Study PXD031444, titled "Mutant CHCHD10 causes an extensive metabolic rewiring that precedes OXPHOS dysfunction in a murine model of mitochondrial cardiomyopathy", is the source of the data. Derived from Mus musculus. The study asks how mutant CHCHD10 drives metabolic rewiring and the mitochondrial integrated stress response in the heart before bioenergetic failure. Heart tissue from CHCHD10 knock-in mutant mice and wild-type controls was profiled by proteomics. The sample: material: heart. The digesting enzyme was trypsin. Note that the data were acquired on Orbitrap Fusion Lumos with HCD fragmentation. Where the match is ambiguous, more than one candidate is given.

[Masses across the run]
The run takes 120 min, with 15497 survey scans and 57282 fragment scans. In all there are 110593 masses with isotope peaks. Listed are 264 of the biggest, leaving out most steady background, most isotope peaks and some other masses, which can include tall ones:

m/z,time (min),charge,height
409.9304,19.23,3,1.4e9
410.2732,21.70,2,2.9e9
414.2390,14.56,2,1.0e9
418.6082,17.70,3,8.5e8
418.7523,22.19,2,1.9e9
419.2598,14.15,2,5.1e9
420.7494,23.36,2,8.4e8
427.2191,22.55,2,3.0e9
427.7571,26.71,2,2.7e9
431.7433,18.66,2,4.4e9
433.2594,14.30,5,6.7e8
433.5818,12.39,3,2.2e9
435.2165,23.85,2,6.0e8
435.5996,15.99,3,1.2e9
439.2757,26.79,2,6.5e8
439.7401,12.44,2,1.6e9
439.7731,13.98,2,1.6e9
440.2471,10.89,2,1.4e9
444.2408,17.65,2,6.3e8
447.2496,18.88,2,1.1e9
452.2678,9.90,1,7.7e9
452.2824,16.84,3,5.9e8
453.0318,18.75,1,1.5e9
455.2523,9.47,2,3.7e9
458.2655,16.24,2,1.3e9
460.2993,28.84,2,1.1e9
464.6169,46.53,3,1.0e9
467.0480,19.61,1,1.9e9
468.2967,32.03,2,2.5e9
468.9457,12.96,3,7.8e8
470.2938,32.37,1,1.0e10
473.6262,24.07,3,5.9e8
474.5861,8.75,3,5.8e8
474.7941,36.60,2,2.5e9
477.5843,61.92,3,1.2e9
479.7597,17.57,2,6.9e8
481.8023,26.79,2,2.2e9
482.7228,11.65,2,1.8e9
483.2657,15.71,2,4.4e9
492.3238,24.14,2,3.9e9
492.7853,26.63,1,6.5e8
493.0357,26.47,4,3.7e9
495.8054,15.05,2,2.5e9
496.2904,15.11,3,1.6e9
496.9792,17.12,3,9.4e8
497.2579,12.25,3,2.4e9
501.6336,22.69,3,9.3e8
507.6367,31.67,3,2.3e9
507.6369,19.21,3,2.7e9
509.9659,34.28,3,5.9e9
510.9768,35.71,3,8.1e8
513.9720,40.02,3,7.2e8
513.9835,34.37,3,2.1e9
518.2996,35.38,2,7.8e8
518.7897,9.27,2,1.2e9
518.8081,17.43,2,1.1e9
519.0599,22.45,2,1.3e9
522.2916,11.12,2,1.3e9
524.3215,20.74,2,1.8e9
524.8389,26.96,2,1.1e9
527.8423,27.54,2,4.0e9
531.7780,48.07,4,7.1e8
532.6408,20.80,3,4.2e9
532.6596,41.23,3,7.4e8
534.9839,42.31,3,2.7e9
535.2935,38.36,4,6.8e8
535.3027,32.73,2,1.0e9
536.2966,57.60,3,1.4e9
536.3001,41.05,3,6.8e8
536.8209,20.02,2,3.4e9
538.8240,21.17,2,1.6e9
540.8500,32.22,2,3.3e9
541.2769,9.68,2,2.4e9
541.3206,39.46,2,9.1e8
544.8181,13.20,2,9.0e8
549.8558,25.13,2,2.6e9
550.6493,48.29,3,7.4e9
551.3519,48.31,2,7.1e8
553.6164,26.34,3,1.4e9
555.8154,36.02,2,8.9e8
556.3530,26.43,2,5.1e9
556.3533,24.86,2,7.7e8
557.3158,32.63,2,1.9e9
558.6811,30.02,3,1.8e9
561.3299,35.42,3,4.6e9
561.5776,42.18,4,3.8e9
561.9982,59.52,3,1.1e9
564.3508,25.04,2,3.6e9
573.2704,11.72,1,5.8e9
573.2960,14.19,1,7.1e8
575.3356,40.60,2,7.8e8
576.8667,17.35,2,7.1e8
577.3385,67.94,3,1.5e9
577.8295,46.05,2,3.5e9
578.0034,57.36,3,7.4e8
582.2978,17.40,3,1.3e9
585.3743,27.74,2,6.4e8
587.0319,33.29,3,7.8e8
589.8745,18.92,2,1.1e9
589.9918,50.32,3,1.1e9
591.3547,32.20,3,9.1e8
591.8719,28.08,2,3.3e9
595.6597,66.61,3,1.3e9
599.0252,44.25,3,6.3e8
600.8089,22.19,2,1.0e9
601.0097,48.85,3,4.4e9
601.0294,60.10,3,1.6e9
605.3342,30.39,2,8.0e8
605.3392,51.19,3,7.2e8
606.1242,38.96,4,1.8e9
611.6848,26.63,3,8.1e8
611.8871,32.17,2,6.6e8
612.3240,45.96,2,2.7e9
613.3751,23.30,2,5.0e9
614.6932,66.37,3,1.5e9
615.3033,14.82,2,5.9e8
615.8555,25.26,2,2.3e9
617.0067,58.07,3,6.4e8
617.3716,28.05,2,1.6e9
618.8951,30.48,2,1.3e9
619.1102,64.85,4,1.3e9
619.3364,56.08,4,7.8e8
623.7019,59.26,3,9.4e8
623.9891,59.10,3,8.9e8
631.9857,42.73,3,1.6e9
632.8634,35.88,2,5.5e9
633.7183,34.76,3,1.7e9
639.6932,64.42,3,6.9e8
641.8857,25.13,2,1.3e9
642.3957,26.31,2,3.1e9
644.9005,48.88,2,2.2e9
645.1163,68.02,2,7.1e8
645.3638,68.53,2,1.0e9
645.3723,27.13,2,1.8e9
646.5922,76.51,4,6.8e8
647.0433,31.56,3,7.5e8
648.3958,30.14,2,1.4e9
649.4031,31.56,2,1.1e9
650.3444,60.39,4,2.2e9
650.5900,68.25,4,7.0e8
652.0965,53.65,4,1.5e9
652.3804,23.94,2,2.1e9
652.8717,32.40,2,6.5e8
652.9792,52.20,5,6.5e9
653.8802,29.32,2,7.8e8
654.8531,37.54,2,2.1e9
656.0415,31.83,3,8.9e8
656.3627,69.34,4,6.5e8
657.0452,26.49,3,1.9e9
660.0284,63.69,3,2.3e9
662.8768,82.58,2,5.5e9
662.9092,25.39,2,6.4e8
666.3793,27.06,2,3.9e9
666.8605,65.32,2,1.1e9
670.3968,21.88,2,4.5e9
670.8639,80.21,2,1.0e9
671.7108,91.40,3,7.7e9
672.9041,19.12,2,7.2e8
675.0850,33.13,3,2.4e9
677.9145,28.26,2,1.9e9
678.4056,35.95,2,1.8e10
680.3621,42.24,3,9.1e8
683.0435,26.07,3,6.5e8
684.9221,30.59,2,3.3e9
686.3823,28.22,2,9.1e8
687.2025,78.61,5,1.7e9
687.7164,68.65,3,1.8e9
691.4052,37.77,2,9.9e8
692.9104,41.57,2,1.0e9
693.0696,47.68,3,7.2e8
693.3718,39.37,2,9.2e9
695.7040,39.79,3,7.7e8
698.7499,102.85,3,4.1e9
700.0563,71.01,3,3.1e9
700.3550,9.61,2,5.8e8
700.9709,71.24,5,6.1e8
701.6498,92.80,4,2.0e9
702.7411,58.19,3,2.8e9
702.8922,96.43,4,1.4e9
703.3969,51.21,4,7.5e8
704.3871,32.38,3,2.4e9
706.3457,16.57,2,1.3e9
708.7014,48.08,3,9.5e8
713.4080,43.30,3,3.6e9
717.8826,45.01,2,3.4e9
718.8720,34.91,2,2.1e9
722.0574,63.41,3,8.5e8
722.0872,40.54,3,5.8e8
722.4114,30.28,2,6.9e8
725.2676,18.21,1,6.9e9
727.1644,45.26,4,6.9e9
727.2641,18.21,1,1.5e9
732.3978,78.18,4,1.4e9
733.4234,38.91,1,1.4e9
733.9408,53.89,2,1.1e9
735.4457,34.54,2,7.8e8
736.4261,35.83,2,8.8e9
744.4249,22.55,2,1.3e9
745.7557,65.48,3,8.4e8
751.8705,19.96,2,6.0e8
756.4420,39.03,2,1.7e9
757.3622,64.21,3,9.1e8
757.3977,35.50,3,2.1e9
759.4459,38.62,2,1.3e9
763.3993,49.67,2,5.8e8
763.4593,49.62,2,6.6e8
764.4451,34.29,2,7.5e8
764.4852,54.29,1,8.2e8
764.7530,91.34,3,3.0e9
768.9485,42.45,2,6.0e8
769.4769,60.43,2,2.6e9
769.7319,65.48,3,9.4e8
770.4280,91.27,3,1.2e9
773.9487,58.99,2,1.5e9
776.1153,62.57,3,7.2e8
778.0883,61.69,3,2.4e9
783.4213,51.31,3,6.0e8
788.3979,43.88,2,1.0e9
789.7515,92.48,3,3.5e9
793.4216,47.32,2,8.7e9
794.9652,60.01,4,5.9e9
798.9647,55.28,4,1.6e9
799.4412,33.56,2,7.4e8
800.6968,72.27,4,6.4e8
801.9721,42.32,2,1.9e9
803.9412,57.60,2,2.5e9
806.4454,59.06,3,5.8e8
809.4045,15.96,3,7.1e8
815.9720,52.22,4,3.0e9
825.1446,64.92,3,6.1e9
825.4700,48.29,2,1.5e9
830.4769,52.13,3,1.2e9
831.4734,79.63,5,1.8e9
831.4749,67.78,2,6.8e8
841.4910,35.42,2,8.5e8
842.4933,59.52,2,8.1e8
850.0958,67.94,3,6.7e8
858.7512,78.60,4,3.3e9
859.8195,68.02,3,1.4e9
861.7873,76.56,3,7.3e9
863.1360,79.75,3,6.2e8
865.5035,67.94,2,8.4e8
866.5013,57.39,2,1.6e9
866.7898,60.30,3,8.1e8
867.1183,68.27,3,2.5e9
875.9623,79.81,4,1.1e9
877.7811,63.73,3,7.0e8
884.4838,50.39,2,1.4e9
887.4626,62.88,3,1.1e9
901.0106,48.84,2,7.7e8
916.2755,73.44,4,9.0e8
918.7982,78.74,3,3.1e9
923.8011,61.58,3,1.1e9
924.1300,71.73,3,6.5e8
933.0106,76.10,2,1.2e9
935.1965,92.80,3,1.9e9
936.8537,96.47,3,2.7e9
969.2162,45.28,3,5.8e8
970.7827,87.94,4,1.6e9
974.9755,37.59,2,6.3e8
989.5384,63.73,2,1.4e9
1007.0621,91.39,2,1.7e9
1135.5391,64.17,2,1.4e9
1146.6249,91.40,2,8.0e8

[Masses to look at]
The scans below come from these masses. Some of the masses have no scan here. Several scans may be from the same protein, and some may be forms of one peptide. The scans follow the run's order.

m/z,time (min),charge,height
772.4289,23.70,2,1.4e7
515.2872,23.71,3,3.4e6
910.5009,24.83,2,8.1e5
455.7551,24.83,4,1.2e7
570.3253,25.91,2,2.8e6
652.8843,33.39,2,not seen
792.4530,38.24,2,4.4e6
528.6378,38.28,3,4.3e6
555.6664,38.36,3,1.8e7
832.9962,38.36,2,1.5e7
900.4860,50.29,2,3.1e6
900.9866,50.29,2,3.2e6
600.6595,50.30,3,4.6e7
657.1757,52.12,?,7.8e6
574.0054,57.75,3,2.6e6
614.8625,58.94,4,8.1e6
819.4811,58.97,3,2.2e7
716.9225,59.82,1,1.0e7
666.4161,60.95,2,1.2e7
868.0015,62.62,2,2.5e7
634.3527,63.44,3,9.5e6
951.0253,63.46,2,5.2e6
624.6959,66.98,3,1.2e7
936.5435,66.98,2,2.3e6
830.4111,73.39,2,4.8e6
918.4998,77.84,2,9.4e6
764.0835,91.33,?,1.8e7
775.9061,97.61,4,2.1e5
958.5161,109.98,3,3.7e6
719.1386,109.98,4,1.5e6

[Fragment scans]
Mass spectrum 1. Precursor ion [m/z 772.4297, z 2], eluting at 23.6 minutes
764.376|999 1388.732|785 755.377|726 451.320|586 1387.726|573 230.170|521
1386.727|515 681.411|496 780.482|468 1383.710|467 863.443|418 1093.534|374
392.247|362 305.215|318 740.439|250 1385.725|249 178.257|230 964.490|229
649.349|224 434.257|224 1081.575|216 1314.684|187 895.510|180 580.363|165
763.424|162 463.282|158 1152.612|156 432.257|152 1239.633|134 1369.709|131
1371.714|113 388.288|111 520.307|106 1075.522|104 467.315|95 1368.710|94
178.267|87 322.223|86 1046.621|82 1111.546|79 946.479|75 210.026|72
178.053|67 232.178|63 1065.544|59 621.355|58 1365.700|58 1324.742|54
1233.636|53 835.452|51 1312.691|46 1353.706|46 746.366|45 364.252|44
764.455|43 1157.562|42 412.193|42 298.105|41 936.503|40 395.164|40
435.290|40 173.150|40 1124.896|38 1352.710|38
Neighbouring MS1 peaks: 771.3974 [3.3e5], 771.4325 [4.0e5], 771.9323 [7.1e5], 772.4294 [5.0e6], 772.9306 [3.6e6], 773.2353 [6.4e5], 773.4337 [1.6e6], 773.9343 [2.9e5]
Candidate peptides:
#1 (tmtpro)-SAGEDVTEK(tmtpro)	almost certain, 99%
Peaks accounted for:
451.320 → y1
580.363 → y2
681.411 → y3
780.482 → y4
895.510 → y5
1081.575 → y7
1152.612 → y8
392.247 → b1
463.282 → b2
520.307 → b3
649.349 → b4
764.376 → b5
863.443 → b6
964.490 → b7
1093.534 → b8
746.366 → b5-H2O
946.479 → b7-H2O
1075.522 → b8-H2O
364.252 → a1
435.290 → a2
621.355 → a4
835.452 → a6
936.503 → a7
1065.544 → a8
763.424 → parent-H2O++
305.215 → tag ion

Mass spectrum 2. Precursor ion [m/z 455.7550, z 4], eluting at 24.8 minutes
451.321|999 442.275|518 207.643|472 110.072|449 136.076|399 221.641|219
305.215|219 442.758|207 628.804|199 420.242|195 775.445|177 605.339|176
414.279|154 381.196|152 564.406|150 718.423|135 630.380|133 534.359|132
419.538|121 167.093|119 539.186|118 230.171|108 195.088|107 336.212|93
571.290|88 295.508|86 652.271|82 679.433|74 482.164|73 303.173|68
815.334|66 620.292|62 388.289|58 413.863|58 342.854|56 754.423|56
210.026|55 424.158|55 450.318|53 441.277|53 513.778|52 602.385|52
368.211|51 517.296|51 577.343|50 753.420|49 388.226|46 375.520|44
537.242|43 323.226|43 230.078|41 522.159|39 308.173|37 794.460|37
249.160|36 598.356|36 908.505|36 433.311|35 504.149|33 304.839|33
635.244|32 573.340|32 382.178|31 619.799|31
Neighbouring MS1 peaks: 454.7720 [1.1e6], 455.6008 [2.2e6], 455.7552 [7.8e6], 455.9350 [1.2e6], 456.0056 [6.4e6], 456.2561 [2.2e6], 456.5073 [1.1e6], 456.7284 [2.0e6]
Candidate peptides:
#1 (tmtpro)-HYLGHNDDIK(tmtpro)	almost certain, 99%
Peaks accounted for:
451.321 → y1
564.406 → y2
679.433 → y3
794.460 → y4
908.505 → y5
442.275 → b1
221.641 → b1++
605.339 → b2
303.173 → b2++
718.423 → b3
775.445 → b4
388.226 → b4++
304.839 → b5+++
513.778 → b6++
342.854 → b6+++
571.290 → b7++
381.196 → b7+++
628.804 → b8++
419.538 → b8+++
433.311 → y1-H2O
619.799 → b8-H2O++
620.292 → b8-NH3++
414.279 → a1
577.343 → a2
167.093 → int. GH-CO
195.088 → int. GH
230.078 → int. ND
308.173 → int. LGH
424.158 → int. GHND
482.164 → int. HNDD
110.072 → H immonium
136.076 → Y immonium
305.215 → tag ion

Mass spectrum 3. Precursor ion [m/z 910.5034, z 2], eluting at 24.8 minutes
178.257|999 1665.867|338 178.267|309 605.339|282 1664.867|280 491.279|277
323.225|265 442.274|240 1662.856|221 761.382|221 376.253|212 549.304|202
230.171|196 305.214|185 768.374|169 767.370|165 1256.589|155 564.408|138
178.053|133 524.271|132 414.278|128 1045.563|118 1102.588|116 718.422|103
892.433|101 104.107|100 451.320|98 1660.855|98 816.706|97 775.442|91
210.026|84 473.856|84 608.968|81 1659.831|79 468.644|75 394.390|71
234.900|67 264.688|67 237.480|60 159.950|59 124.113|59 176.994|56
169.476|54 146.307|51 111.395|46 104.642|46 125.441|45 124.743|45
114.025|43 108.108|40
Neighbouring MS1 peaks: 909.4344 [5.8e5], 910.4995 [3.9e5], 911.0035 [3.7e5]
Same neutral mass as scan 2, at another charge and at about the same time. Shared peaks include scan 2's b1, b2, b3, b4, y1 and y2.
Candidate peptides:
#1 (tmtpro)-HYLGHNDDIK(tmtpro)	almost certain, 99%
Peaks accounted for:
451.320 → y1
564.408 → y2
1045.563 → y6
1102.588 → y7
442.274 → b1
605.339 → b2
718.422 → b3
775.442 → b4
1256.589 → b8
414.278 → a1
305.214 → tag ion

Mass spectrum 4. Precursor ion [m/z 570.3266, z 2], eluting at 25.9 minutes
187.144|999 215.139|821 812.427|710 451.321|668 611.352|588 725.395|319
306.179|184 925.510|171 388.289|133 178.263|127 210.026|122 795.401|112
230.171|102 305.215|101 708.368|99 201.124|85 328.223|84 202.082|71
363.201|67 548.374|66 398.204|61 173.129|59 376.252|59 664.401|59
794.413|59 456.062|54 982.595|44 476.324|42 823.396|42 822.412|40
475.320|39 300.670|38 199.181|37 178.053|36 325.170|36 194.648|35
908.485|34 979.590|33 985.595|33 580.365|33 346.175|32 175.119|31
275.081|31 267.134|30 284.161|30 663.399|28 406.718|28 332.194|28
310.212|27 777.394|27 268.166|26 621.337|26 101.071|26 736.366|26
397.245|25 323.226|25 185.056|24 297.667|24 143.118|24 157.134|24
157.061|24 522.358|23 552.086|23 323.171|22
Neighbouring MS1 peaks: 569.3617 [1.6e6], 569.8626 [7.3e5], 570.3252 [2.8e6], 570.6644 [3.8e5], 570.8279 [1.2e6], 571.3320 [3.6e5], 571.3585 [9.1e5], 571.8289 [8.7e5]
Candidate peptides:
#1 TLLSNC(cam)K(tmtpro)	almost certain, 98%
Peaks accounted for:
451.321 → y1
611.352 → y2
725.395 → y3
812.427 → y4
406.718 → y4++
925.510 → y5
215.139 → b2
328.223 → b3
708.368 → y3-NH3
794.413 → y4-H2O
795.401 → y4-NH3
398.204 → y4-NH3++
908.485 → y5-NH3
310.212 → b3-H2O
397.245 → b4-H2O
187.144 → a2
173.129 → int. LS-CO
201.124 → int. LS
202.082 → int. SN
275.081 → int. NC(cam)
305.215 → tag ion

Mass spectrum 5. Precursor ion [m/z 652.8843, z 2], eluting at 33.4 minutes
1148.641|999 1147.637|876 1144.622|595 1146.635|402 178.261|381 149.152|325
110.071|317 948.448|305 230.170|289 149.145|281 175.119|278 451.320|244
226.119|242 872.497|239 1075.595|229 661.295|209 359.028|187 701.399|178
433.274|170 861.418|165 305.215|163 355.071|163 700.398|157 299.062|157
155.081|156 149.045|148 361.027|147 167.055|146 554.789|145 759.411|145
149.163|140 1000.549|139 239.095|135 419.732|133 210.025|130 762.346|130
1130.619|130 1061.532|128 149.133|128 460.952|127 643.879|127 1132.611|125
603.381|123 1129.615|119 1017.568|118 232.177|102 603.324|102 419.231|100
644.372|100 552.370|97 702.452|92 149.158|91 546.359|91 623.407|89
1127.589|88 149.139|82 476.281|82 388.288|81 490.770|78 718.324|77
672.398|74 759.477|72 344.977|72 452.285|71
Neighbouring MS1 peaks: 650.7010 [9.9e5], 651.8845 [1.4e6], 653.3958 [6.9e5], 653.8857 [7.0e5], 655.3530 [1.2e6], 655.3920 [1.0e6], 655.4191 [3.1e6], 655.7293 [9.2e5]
Candidate peptides:
#1 (tmtpro)-QLGVGSGNLR	highly likely, 90%
Peaks accounted for:
175.119 → y1
603.324 → y6
759.411 → y8
872.497 → y9
433.274 → b1
546.359 → b2
603.381 → b3
702.452 → b4
759.477 → b5
1017.568 → b8
1000.549 → b8-NH3
643.879 → parent-H2O++
644.372 → parent-NH3++
305.215 → tag ion

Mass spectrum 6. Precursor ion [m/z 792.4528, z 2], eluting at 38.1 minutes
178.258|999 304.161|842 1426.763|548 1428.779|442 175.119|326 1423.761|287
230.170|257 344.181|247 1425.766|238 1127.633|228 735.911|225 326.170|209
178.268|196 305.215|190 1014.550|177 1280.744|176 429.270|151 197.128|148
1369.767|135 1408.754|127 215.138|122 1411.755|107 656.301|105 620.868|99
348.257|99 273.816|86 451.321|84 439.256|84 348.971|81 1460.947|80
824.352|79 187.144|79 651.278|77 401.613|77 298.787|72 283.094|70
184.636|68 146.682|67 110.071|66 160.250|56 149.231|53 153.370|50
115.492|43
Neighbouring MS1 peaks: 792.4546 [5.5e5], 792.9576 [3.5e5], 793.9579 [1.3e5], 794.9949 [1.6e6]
Candidate peptides:
#1 ITELLYK(tmtpro)DER	almost certain, 99%
Peaks accounted for:
175.119 → y1
304.161 → y2
1014.550 → y5
1127.633 → y6
620.868 → y7++
1369.767 → y8
735.911 → y9++
215.138 → b2
344.181 → b3
1280.744 → b8
197.128 → b2-H2O
326.170 → b3-H2O
439.256 → b4-H2O
187.144 → a2
305.215 → tag ion

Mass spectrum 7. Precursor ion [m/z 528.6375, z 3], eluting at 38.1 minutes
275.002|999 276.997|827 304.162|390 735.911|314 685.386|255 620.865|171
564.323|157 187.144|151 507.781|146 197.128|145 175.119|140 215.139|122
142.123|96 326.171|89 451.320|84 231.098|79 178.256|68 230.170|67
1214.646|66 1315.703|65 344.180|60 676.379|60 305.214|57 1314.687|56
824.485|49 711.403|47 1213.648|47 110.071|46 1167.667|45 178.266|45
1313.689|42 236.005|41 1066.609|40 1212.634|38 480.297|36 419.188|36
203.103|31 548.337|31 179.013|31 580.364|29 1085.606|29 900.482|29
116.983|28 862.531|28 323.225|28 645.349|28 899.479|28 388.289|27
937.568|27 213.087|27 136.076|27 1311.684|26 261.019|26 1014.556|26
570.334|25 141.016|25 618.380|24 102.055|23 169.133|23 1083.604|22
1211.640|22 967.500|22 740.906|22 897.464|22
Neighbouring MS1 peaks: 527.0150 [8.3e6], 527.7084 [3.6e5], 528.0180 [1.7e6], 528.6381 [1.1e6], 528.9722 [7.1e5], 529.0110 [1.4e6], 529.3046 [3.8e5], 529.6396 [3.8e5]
Same neutral mass as scan 6, at another charge and at about the same time. Shared peaks include that scan's b2, b3, y1, y2, y5, y7++ and y9++.
Candidate peptides:
#1 ITELLYK(tmtpro)DER	almost certain, 99%
Peaks accounted for:
175.119 → y1
304.162 → y2
419.188 → y3
1014.556 → y5
507.781 → y5++
564.323 → y6++
620.865 → y7++
685.386 → y8++
735.911 → y9++
215.139 → b2
344.180 → b3
676.379 → y8-H2O++
197.128 → b2-H2O
326.171 → b3-H2O
187.144 → a2
711.403 → int. YK(tmtpro)D
824.485 → int. LYK(tmtpro)D
102.055 → E immonium
136.076 → Y immonium
305.214 → tag ion

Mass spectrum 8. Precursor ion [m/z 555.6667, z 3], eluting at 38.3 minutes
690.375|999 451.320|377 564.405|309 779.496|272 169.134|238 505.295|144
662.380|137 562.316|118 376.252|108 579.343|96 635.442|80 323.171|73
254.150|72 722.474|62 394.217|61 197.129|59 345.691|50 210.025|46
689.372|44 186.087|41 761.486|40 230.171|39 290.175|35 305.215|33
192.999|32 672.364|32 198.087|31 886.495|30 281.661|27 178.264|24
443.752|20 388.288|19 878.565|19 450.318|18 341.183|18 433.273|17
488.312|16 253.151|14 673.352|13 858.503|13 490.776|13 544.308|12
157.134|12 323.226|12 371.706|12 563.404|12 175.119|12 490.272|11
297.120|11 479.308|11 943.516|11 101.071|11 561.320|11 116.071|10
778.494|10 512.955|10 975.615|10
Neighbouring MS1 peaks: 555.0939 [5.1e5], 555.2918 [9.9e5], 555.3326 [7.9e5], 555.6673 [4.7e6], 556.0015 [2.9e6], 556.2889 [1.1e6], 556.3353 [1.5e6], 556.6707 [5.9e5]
Candidate peptides:
#1 (tmtpro)-AEGQPVGSALK(tmtpro)	almost certain, 99%
Peaks accounted for:
451.320 → y1
564.405 → y2
635.442 → y3
722.474 → y4
779.496 → y5
878.565 → y6
975.615 → y7
488.312 → y7++
376.252 → b1
505.295 → b2
562.316 → b3
690.375 → b4
886.495 → b6
943.516 → b7
761.486 → y5-H2O
479.308 → y7-H2O++
544.308 → b3-H2O
672.364 → b4-H2O
673.352 → b4-NH3
662.380 → a4
858.503 → a6
169.134 → int. PV-CO
186.087 → int. GQ
197.129 → int. PV
254.150 → int. PVG
341.183 → int. PVGS
101.071 → Q immonium
305.215 → tag ion

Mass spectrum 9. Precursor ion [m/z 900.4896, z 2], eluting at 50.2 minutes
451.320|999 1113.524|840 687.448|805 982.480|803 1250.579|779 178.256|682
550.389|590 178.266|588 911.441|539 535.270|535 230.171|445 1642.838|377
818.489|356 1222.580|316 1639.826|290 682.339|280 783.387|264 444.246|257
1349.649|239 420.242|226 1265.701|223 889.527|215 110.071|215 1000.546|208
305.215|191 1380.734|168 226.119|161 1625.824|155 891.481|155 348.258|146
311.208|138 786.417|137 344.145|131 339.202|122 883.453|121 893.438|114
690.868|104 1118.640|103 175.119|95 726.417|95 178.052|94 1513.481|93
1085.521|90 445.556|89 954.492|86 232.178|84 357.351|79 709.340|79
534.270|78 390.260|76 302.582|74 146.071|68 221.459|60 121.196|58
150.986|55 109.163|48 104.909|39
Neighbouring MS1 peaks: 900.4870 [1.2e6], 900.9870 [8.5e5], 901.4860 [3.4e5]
Candidate peptides:
#1 (tmtpro)-DDFTQAMHVK(tmtpro)	almost certain, 99%
Peaks accounted for:
451.320 → y1
550.389 → y2
687.448 → y3
818.489 → y4
889.527 → y5
1118.640 → y7
1265.701 → y8
1380.734 → y9
690.868 → y9++
420.242 → b1
535.270 → b2
682.339 → b3
783.387 → b4
911.441 → b5
982.480 → b6
1113.524 → b7
1250.579 → b8
1349.649 → b9
893.438 → b5-H2O
883.453 → a5
954.492 → a6
1085.521 → a7
1222.580 → a8
891.481 → parent-H2O++
110.071 → H immonium
305.215 → tag ion

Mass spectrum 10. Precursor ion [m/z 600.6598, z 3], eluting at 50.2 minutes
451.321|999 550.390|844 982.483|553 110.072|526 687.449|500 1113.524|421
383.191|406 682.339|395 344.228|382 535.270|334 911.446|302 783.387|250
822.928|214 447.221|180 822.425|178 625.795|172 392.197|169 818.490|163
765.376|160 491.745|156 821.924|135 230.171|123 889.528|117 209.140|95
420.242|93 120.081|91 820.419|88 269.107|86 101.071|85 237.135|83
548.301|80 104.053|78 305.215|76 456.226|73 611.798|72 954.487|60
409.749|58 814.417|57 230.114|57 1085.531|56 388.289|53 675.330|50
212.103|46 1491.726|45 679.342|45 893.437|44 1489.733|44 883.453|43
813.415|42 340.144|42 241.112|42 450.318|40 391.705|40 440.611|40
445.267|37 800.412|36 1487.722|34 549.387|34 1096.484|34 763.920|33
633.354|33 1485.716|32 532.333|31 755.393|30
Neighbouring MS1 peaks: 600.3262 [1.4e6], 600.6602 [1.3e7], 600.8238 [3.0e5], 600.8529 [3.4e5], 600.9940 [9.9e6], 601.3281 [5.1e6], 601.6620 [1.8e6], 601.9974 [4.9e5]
Same neutral mass as scan 9, at another charge and at about the same time. Recurring here: that scan's b5, b6, b7, y1, y2, y3, y4 and y5.
Candidate peptides:
#1 (tmtpro)-DDFTQAMHVK(tmtpro)	almost certain, 99%
Peaks accounted for:
451.321 → y1
550.390 → y2
687.449 → y3
344.228 → y3++
818.490 → y4
409.749 → y4++
889.528 → y5
445.267 → y5++
633.354 → y8++
420.242 → b1
535.270 → b2
682.339 → b3
783.387 → b4
911.446 → b5
982.483 → b6
1113.524 → b7
625.795 → b8++
675.330 → b9++
765.376 → b4-H2O
893.437 → b5-H2O
755.393 → a4
883.453 → a5
954.487 → a6
1085.531 → a7
209.140 → int. HV-CO
212.103 → int. TQ-H2O
230.114 → int. TQ
237.135 → int. HV
241.112 → int. MH-CO
269.107 → int. MH
340.144 → int. AMH
101.071 → Q immonium
104.053 → M immonium
110.072 → H immonium
120.081 → F immonium
305.215 → tag ion

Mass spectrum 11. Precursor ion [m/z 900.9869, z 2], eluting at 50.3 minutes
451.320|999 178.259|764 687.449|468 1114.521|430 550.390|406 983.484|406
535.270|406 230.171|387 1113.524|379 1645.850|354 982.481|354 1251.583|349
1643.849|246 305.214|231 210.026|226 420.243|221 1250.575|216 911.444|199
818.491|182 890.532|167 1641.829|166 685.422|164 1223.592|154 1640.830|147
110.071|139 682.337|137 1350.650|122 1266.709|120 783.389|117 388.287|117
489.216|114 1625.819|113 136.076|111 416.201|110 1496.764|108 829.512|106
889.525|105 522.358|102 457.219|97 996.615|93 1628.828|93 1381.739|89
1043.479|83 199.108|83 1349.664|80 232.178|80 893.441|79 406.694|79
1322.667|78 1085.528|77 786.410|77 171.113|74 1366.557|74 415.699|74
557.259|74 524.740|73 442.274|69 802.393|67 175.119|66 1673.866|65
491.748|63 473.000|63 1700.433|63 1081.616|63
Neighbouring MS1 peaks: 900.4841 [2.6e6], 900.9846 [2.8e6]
Candidate peptides:
#1 (tmtpro)-DDFTQAMHVK(tmtpro) with an M+1 precursor	almost certain, 99%
Peaks accounted for:
451.320 → y1
550.390 → y2
687.449 → y3
818.491 → y4
889.525 → y5
420.243 → b1
535.270 → b2
682.337 → b3
783.389 → b4
911.444 → b5
982.481 → b6
1113.524 → b7
1250.575 → b8
1349.664 → b9
893.441 → b5-H2O
1085.528 → a7
110.071 → H immonium
305.214 → tag ion
890.532 → y5 isotope
983.484 → b6 isotope
1114.521 → b7 isotope
1251.583 → b8 isotope

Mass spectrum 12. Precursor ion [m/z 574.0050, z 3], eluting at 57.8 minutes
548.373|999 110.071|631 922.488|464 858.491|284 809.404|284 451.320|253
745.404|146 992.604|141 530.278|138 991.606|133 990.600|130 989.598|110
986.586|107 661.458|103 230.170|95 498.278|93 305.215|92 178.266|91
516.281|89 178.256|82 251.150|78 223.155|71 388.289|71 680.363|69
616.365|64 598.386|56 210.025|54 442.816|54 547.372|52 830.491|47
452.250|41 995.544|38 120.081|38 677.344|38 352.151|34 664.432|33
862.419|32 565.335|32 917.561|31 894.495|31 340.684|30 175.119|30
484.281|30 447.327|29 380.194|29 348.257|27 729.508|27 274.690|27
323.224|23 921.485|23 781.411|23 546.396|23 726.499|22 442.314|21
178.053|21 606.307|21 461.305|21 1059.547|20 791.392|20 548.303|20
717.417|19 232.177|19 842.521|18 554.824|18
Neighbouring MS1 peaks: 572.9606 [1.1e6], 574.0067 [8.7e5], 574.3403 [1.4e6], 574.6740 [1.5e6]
Candidate peptides:
#1 (tmtpro)-M(ox)IDELHLPK(tmtpro)	almost certain, 99%
Peaks accounted for:
451.320 → y1
548.373 → y2
274.690 → y2++
661.458 → y3
452.250 → b1
565.335 → b2
680.363 → b3
809.404 → b4
922.488 → b5
1059.547 → b6
530.278 → b6++
616.365 → b3-CH4SO
745.404 → b4-CH4SO
791.392 → b4-H2O
858.491 → b5-CH4SO
995.544 → b6-CH4SO
781.411 → a4
894.495 → a5
223.155 → int. LH-CO
251.150 → int. LH
380.194 → int. ELH
110.071 → H immonium
305.215 → tag ion

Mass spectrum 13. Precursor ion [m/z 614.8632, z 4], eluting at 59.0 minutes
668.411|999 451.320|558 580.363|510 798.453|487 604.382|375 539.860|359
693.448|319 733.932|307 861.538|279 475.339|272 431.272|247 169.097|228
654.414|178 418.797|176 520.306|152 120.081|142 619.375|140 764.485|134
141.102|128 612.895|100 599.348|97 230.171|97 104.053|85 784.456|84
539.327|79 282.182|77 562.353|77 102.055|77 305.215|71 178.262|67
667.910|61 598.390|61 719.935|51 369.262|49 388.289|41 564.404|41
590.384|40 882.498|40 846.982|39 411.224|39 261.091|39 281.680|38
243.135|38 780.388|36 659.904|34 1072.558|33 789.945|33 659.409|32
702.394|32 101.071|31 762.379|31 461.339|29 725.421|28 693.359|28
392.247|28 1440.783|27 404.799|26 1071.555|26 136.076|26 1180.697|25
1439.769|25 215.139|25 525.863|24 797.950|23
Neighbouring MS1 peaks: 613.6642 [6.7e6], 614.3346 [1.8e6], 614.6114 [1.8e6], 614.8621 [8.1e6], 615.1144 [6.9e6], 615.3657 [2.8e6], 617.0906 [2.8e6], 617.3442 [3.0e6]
Candidate peptides:
#1 (tmtpro)-K(tmtpro)VIEEQMEPALEK(tmtpro)	almost certain, 99%
Peaks accounted for:
451.320 → y1
580.363 → y2
693.448 → y3
764.485 → y4
861.538 → y5
431.272 → y5++
369.262 → b1++
418.797 → b2++
475.339 → b3++
539.860 → b4++
604.382 → b5++
668.411 → b6++
733.932 → b7++
798.453 → b8++
846.982 → b9++
882.498 → b10++
562.353 → y2-H2O
281.680 → y2-H2O++
659.409 → b6-H2O++
659.904 → b6-NH3++
725.421 → b7-NH3++
789.945 → b8-NH3++
141.102 → int. PA-CO
169.097 → int. PA
215.139 → int. IE-CO
243.135 → int. IE
261.091 → int. ME
282.182 → int. PAL
411.224 → int. EPAL
101.071 → Q immonium
102.055 → E immonium
104.053 → M immonium
305.215 → tag ion

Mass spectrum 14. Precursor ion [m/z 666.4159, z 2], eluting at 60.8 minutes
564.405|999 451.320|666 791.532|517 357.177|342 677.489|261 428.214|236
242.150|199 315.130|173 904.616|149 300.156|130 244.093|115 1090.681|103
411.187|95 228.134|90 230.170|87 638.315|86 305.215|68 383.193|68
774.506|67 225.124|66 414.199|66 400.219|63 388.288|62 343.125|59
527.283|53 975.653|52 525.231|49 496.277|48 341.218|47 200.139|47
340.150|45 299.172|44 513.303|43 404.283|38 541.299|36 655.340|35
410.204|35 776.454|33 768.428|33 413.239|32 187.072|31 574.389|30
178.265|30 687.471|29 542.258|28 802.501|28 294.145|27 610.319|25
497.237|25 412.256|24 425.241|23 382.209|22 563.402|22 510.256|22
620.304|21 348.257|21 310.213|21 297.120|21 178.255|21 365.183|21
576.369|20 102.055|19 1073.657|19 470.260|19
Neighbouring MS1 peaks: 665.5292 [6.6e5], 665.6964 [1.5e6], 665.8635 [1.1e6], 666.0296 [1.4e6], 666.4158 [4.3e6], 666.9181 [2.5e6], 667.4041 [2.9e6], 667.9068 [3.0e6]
Candidate peptides:
#1 LQDAINILK(tmtpro)	almost certain, 99%
Peaks accounted for:
451.320 → y1
564.405 → y2
677.489 → y3
791.532 → y4
904.616 → y5
975.653 → y6
1090.681 → y7
242.150 → b2
357.177 → b3
428.214 → b4
541.299 → b5
655.340 → b6
768.428 → b7
774.506 → y4-NH3
1073.657 → y7-NH3
225.124 → b2-NH3
340.150 → b3-NH3
410.204 → b4-H2O
411.187 → b4-NH3
638.315 → b6-NH3
400.219 → a4
513.303 → a5
187.072 → int. DA
200.139 → int. IN-CO
228.134 → int. IN
244.093 → int. QD
299.172 → int. AIN
300.156 → int. DAI
315.130 → int. QDA
341.218 → int. INI
412.256 → int. AINI
414.199 → int. DAIN
305.215 → tag ion

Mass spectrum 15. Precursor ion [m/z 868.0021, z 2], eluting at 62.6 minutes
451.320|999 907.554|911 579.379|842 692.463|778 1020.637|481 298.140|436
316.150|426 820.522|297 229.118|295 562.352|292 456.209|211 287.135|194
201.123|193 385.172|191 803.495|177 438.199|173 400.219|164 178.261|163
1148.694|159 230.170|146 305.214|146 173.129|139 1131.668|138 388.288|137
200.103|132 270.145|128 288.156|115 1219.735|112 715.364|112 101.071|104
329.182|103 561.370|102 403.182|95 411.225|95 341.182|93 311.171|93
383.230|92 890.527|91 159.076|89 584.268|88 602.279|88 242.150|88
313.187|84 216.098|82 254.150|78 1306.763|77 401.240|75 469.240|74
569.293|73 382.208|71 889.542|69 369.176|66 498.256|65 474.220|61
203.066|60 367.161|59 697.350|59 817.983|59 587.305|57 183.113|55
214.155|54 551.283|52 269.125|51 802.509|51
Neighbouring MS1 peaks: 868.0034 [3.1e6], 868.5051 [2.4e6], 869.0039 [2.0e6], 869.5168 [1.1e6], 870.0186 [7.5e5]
Candidate peptides: no reliable match

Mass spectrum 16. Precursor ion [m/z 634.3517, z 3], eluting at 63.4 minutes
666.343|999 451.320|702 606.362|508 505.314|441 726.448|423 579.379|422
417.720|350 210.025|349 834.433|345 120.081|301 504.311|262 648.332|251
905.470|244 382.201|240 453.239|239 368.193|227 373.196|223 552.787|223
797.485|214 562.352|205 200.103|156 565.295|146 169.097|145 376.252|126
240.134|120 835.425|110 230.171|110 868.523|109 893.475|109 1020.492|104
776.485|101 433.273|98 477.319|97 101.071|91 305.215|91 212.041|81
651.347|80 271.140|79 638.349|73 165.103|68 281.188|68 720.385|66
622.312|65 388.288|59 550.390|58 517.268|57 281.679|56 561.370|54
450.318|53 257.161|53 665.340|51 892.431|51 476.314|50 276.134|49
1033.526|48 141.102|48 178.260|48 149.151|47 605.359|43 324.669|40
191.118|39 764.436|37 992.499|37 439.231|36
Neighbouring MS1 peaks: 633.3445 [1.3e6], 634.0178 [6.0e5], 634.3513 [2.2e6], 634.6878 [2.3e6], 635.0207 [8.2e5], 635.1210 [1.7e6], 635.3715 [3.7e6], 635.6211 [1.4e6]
Candidate peptides:
#1 (tmtpro)-MNTLEMTPEVK(tmtpro)	highly likely, 90%
Peaks accounted for:
451.320 → y1
550.390 → y2
776.485 → y4
651.347 → b3
764.436 → b4
893.475 → b5
305.215 → tag ion

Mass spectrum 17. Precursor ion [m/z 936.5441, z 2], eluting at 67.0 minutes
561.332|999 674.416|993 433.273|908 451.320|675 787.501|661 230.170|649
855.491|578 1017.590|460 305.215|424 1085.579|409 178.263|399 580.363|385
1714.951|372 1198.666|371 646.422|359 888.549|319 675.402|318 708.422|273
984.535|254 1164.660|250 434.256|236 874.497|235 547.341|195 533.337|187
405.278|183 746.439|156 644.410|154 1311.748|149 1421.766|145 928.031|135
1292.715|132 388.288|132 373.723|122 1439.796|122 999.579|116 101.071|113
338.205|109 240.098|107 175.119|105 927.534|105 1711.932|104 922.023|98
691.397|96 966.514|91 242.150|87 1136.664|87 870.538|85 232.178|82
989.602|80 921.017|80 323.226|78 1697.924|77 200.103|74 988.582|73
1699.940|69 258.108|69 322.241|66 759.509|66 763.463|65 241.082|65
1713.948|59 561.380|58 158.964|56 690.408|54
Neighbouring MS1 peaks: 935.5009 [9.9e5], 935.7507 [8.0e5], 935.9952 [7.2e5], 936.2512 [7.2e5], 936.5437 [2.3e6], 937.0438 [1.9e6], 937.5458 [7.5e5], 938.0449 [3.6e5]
Candidate peptides:
#1 (tmtpro)-QQILTEFQEK(tmtpro)	almost certain, 99%
Peaks accounted for:
451.320 → y1
580.363 → y2
708.422 → y3
855.491 → y4
984.535 → y5
1085.579 → y6
1198.666 → y7
1311.748 → y8
1439.796 → y9
433.273 → b1
561.332 → b2
674.416 → b3
787.501 → b4
888.549 → b5
1017.590 → b6
1164.660 → b7
1292.715 → b8
1421.766 → b9
690.408 → y3-H2O
691.397 → y3-NH3
966.514 → y5-H2O
870.538 → b5-H2O
999.579 → b6-H2O
405.278 → a1
533.337 → a2
646.422 → a3
759.509 → a4
989.602 → a6
1136.664 → a7
927.534 → parent-H2O++
928.031 → parent-NH3++
240.098 → int. QE-H2O
242.150 → int. QI
258.108 → int. QE
101.071 → Q immonium
305.215 → tag ion

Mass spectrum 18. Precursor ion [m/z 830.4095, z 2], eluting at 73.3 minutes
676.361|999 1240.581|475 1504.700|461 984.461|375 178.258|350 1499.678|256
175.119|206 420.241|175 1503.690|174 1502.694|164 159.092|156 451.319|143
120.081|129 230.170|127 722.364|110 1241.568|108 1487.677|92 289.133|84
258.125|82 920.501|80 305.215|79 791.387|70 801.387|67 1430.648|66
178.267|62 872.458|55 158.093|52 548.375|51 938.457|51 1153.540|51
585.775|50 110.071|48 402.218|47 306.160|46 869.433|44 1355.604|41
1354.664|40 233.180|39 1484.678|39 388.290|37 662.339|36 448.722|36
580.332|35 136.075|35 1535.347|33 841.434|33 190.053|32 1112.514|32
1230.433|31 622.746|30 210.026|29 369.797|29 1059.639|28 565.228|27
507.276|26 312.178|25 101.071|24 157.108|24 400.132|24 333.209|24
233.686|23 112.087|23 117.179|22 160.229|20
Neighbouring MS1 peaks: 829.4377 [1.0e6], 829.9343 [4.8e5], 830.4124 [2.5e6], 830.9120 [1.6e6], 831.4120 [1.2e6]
Candidate peptides:
#1 (tmtpro)-N(deam)SSQFDWALMR	almost certain, 99%
Peaks accounted for:
175.119 → y1
306.160 → y2
676.361 → y5
791.387 → y6
938.457 → y7
1153.540 → y9
1240.581 → y10
420.241 → b1
507.276 → b2
722.364 → b4
869.433 → b5
984.461 → b6
1241.568 → b8
1354.664 → b9
157.108 → y1-H2O
158.093 → y1-NH3
289.133 → y2-NH3
402.218 → y3-NH3
841.434 → a5
258.125 → int. WA
101.071 → Q immonium
112.087 → R-NH3 immonium
120.081 → F immonium
159.092 → W immonium
305.215 → tag ion

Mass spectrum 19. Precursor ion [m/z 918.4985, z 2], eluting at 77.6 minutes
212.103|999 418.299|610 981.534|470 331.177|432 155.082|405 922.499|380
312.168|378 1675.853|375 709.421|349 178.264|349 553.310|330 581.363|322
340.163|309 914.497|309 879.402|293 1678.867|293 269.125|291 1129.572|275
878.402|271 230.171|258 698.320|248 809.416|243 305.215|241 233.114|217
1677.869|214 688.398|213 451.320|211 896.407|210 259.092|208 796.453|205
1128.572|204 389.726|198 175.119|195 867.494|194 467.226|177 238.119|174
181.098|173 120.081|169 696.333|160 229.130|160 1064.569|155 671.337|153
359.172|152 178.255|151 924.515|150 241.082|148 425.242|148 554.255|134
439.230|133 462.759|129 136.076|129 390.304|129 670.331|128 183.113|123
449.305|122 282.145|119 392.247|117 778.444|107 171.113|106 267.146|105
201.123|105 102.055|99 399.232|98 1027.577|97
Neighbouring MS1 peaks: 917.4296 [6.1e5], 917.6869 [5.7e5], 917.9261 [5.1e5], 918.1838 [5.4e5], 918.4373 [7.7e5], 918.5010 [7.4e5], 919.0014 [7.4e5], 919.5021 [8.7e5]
Candidate peptides:
#1 (tmtpro)-SC(cam)GSLLPELSLAER	highly likely, 90%
Peaks accounted for:
175.119 → y1
688.398 → y6
914.497 → y8
1027.577 → y9
392.247 → b1
696.333 → b4
809.416 → b5
922.499 → b6
102.055 → E immonium
305.215 → tag ion
Probable second peptide in the scan: (tmtpro)-LYQSAGGM(ox)PGGMPGGFPGGGAPPSGGASSGPTIEEVD, charge 4, m/z 917.43; its peaks: y2 233.114, b2 581.363, b3 709.421, b4 796.453, b5 867.494, b6 924.515, b7 981.534, b8 1128.572

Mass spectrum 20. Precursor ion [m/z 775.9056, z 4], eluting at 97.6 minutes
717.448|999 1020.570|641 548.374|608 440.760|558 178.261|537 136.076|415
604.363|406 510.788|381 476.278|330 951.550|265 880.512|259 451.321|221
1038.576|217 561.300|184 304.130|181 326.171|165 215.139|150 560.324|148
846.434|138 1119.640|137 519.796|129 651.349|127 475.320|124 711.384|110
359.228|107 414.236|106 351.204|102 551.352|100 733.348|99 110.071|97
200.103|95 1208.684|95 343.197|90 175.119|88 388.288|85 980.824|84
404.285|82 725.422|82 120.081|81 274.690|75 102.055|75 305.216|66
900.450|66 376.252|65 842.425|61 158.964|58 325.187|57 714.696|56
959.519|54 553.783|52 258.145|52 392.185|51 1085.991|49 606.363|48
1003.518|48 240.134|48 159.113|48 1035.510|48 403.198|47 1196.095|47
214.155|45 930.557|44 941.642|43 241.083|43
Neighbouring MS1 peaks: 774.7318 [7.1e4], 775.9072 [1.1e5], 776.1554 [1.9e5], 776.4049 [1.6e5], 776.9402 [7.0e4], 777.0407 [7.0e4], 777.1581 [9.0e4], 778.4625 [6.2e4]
Candidate peptides:
#1 (tmtpro)-VFC(cam)MTEEELK(tmtpro)EHLLGDSAIDR	highly likely, 90%
Peaks accounted for:
175.119 → y1
561.300 → y5
733.348 → y7
846.434 → y8
959.519 → y9
404.285 → b1
551.352 → b2
711.384 → b3
842.425 → b4
714.696 → b12+++
102.055 → E immonium
110.071 → H immonium
120.081 → F immonium
305.216 → tag ion

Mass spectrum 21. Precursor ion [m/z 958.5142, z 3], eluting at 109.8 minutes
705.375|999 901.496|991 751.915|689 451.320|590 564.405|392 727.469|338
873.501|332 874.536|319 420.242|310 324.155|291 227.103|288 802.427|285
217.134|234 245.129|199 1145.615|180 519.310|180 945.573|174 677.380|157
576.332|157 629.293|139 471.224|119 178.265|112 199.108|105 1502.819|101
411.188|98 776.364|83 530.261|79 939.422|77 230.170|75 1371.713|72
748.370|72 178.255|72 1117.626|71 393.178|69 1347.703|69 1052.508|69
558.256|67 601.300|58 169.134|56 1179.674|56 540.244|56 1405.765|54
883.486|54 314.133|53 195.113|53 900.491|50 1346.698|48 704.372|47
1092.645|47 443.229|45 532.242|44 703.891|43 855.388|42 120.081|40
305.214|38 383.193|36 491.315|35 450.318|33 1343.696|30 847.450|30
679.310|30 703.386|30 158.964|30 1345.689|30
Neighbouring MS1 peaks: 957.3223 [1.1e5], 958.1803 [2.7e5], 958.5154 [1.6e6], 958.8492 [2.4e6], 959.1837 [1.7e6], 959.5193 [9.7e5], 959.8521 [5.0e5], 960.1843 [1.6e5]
Candidate peptides:
#1 (tmtpro)-DVGEPVPFPEPPESFAFYIK(tmtpro)	almost certain, 99%
Peaks accounted for:
451.320 → y1
564.405 → y2
727.469 → y3
874.536 → y4
945.573 → y5
1092.645 → y6
1179.674 → y7
1405.765 → y9
703.386 → y9++
1502.819 → y10
751.915 → y10++
420.242 → b1
519.310 → b2
576.332 → b3
705.375 → b4
802.427 → b5
901.496 → b6
1145.615 → b8
1371.713 → b10
883.486 → b6-H2O
491.315 → a2
677.380 → a4
873.501 → a6
1117.626 → a8
195.113 → int. PP
199.108 → int. EP-CO
217.134 → int. PF-CO
227.103 → int. EP
245.129 → int. PF
314.133 → int. PES
324.155 → int. PEP
383.193 → int. VGEP
411.188 → int. PPES
471.224 → int. PFPE
532.242 → int. PESFA
558.256 → int. PPESF
629.293 → int. PPESFA
679.310 → int. PESFAF
120.081 → F immonium
305.214 → tag ion
703.891 → y9++ isotope

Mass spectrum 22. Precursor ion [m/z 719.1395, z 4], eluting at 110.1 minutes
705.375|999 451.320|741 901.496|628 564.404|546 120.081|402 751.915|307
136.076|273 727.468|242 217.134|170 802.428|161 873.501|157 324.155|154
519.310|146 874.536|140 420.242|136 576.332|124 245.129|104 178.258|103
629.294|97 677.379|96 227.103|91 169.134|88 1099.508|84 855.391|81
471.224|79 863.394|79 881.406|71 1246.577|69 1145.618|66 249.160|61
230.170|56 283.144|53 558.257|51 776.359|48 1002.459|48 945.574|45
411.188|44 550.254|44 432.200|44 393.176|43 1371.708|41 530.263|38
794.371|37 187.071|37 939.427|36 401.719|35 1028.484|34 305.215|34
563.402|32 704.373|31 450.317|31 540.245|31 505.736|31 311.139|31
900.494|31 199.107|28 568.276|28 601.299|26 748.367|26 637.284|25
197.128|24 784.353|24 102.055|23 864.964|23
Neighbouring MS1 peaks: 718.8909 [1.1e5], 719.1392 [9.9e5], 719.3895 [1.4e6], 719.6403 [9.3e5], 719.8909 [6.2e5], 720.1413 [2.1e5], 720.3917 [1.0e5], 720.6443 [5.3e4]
Same neutral mass as scan 21, at another charge and at about the same time. The peaks in common include that scan's b8, b10, y1, y2, y3, y4, y5 and y10++.
Candidate peptides:
#1 (tmtpro)-DVGEPVPFPEPPESFAFYIK(tmtpro)	almost certain, 99%
Peaks accounted for:
451.320 → y1
564.404 → y2
727.468 → y3
874.536 → y4
945.574 → y5
751.915 → y10++
864.964 → y12++
420.242 → b1
519.310 → b2
576.332 → b3
705.375 → b4
802.428 → b5
901.496 → b6
1145.618 → b8
1371.708 → b10
677.379 → a4
873.501 → a6
169.134 → int. PV-CO
187.071 → int. GE
197.128 → int. PV
199.107 → int. EP-CO
217.134 → int. PF-CO
227.103 → int. EP
245.129 → int. PF
283.144 → int. FY-CO
311.139 → int. FY
324.155 → int. PEP
411.188 → int. PPES
471.224 → int. PFPE
550.254 → int. PEPPE
558.257 → int. PPESF
568.276 → int. PFPEP
629.294 → int. PPESFA
637.284 → int. PEPPES
102.055 → E immonium
120.081 → F immonium
136.076 → Y immonium
305.215 → tag ion

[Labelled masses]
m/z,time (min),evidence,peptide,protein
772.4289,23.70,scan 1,(tmtpro)-SAGEDVTEK(tmtpro),Lrpprc
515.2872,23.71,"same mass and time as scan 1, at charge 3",(tmtpro)-SAGEDVTEK(tmtpro),Lrpprc
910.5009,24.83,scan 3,(tmtpro)-HYLGHNDDIK(tmtpro),Eml2
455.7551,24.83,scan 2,(tmtpro)-HYLGHNDDIK(tmtpro),Eml2
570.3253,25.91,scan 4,TLLSNC(cam)K(tmtpro),Lrpprc
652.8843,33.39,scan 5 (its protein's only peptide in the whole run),(tmtpro)-QLGVGSGNLR,Prorsd1 (rests on one peptide)
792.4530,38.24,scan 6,ITELLYK(tmtpro)DER,Lrpprc
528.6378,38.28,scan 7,ITELLYK(tmtpro)DER,Lrpprc
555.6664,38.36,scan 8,(tmtpro)-AEGQPVGSALK(tmtpro),Lrpprc
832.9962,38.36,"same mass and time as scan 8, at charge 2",(tmtpro)-AEGQPVGSALK(tmtpro),Lrpprc
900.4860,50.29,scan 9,(tmtpro)-DDFTQAMHVK(tmtpro),Lrpprc
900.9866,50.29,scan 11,(tmtpro)-DDFTQAMHVK(tmtpro) with an M+1 precursor,Lrpprc
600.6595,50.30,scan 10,(tmtpro)-DDFTQAMHVK(tmtpro),Lrpprc
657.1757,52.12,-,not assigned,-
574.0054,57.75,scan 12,(tmtpro)-M(ox)IDELHLPK(tmtpro),Serpina3n
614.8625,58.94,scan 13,(tmtpro)-K(tmtpro)VIEEQMEPALEK(tmtpro),Lrpprc
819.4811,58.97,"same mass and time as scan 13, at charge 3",(tmtpro)-K(tmtpro)VIEEQMEPALEK(tmtpro),Lrpprc
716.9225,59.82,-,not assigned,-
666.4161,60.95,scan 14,LQDAINILK(tmtpro),Lrpprc
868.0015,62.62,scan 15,not assigned,-
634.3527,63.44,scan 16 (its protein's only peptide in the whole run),(tmtpro)-MNTLEMTPEVK(tmtpro),Hmox1 (rests on one peptide)
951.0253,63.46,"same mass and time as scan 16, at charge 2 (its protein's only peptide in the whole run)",(tmtpro)-MNTLEMTPEVK(tmtpro),Hmox1 (rests on one peptide)
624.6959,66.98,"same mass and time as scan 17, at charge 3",(tmtpro)-QQILTEFQEK(tmtpro),Serpina3n
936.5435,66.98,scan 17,(tmtpro)-QQILTEFQEK(tmtpro),Serpina3n
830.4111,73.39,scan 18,(tmtpro)-N(deam)SSQFDWALMR,Lrpprc
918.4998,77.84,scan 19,(tmtpro)-SC(cam)GSLLPELSLAER,Lrpprc
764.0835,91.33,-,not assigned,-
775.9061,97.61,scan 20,(tmtpro)-VFC(cam)MTEEELK(tmtpro)EHLLGDSAIDR,Setd3
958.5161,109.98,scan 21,(tmtpro)-DVGEPVPFPEPPESFAFYIK(tmtpro),Lrpprc
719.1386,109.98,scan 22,(tmtpro)-DVGEPVPFPEPPESFAFYIK(tmtpro),Lrpprc

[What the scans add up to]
- Scans 1, 4, 6, 7, 8, 9, 10, 11, 13, 14, 18, 19, 21 and 22: 10 peptides of Leucine-rich PPR motif-containing protein, mitochondrial (Lrpprc, Q6PB66). These scans cover residues 78-88, 128-141, 559-568, 672-682, 763-771, 1028-1043, 1080-1089, 1222-1234 and 1363-1382 of its 1392 residues.
- Scans 12 and 17: 2 peptides of Serine protease inhibitor A3N (Serpina3n, Q91WP6). These scans cover residues 145-154 and 305-313 of its 418 residues.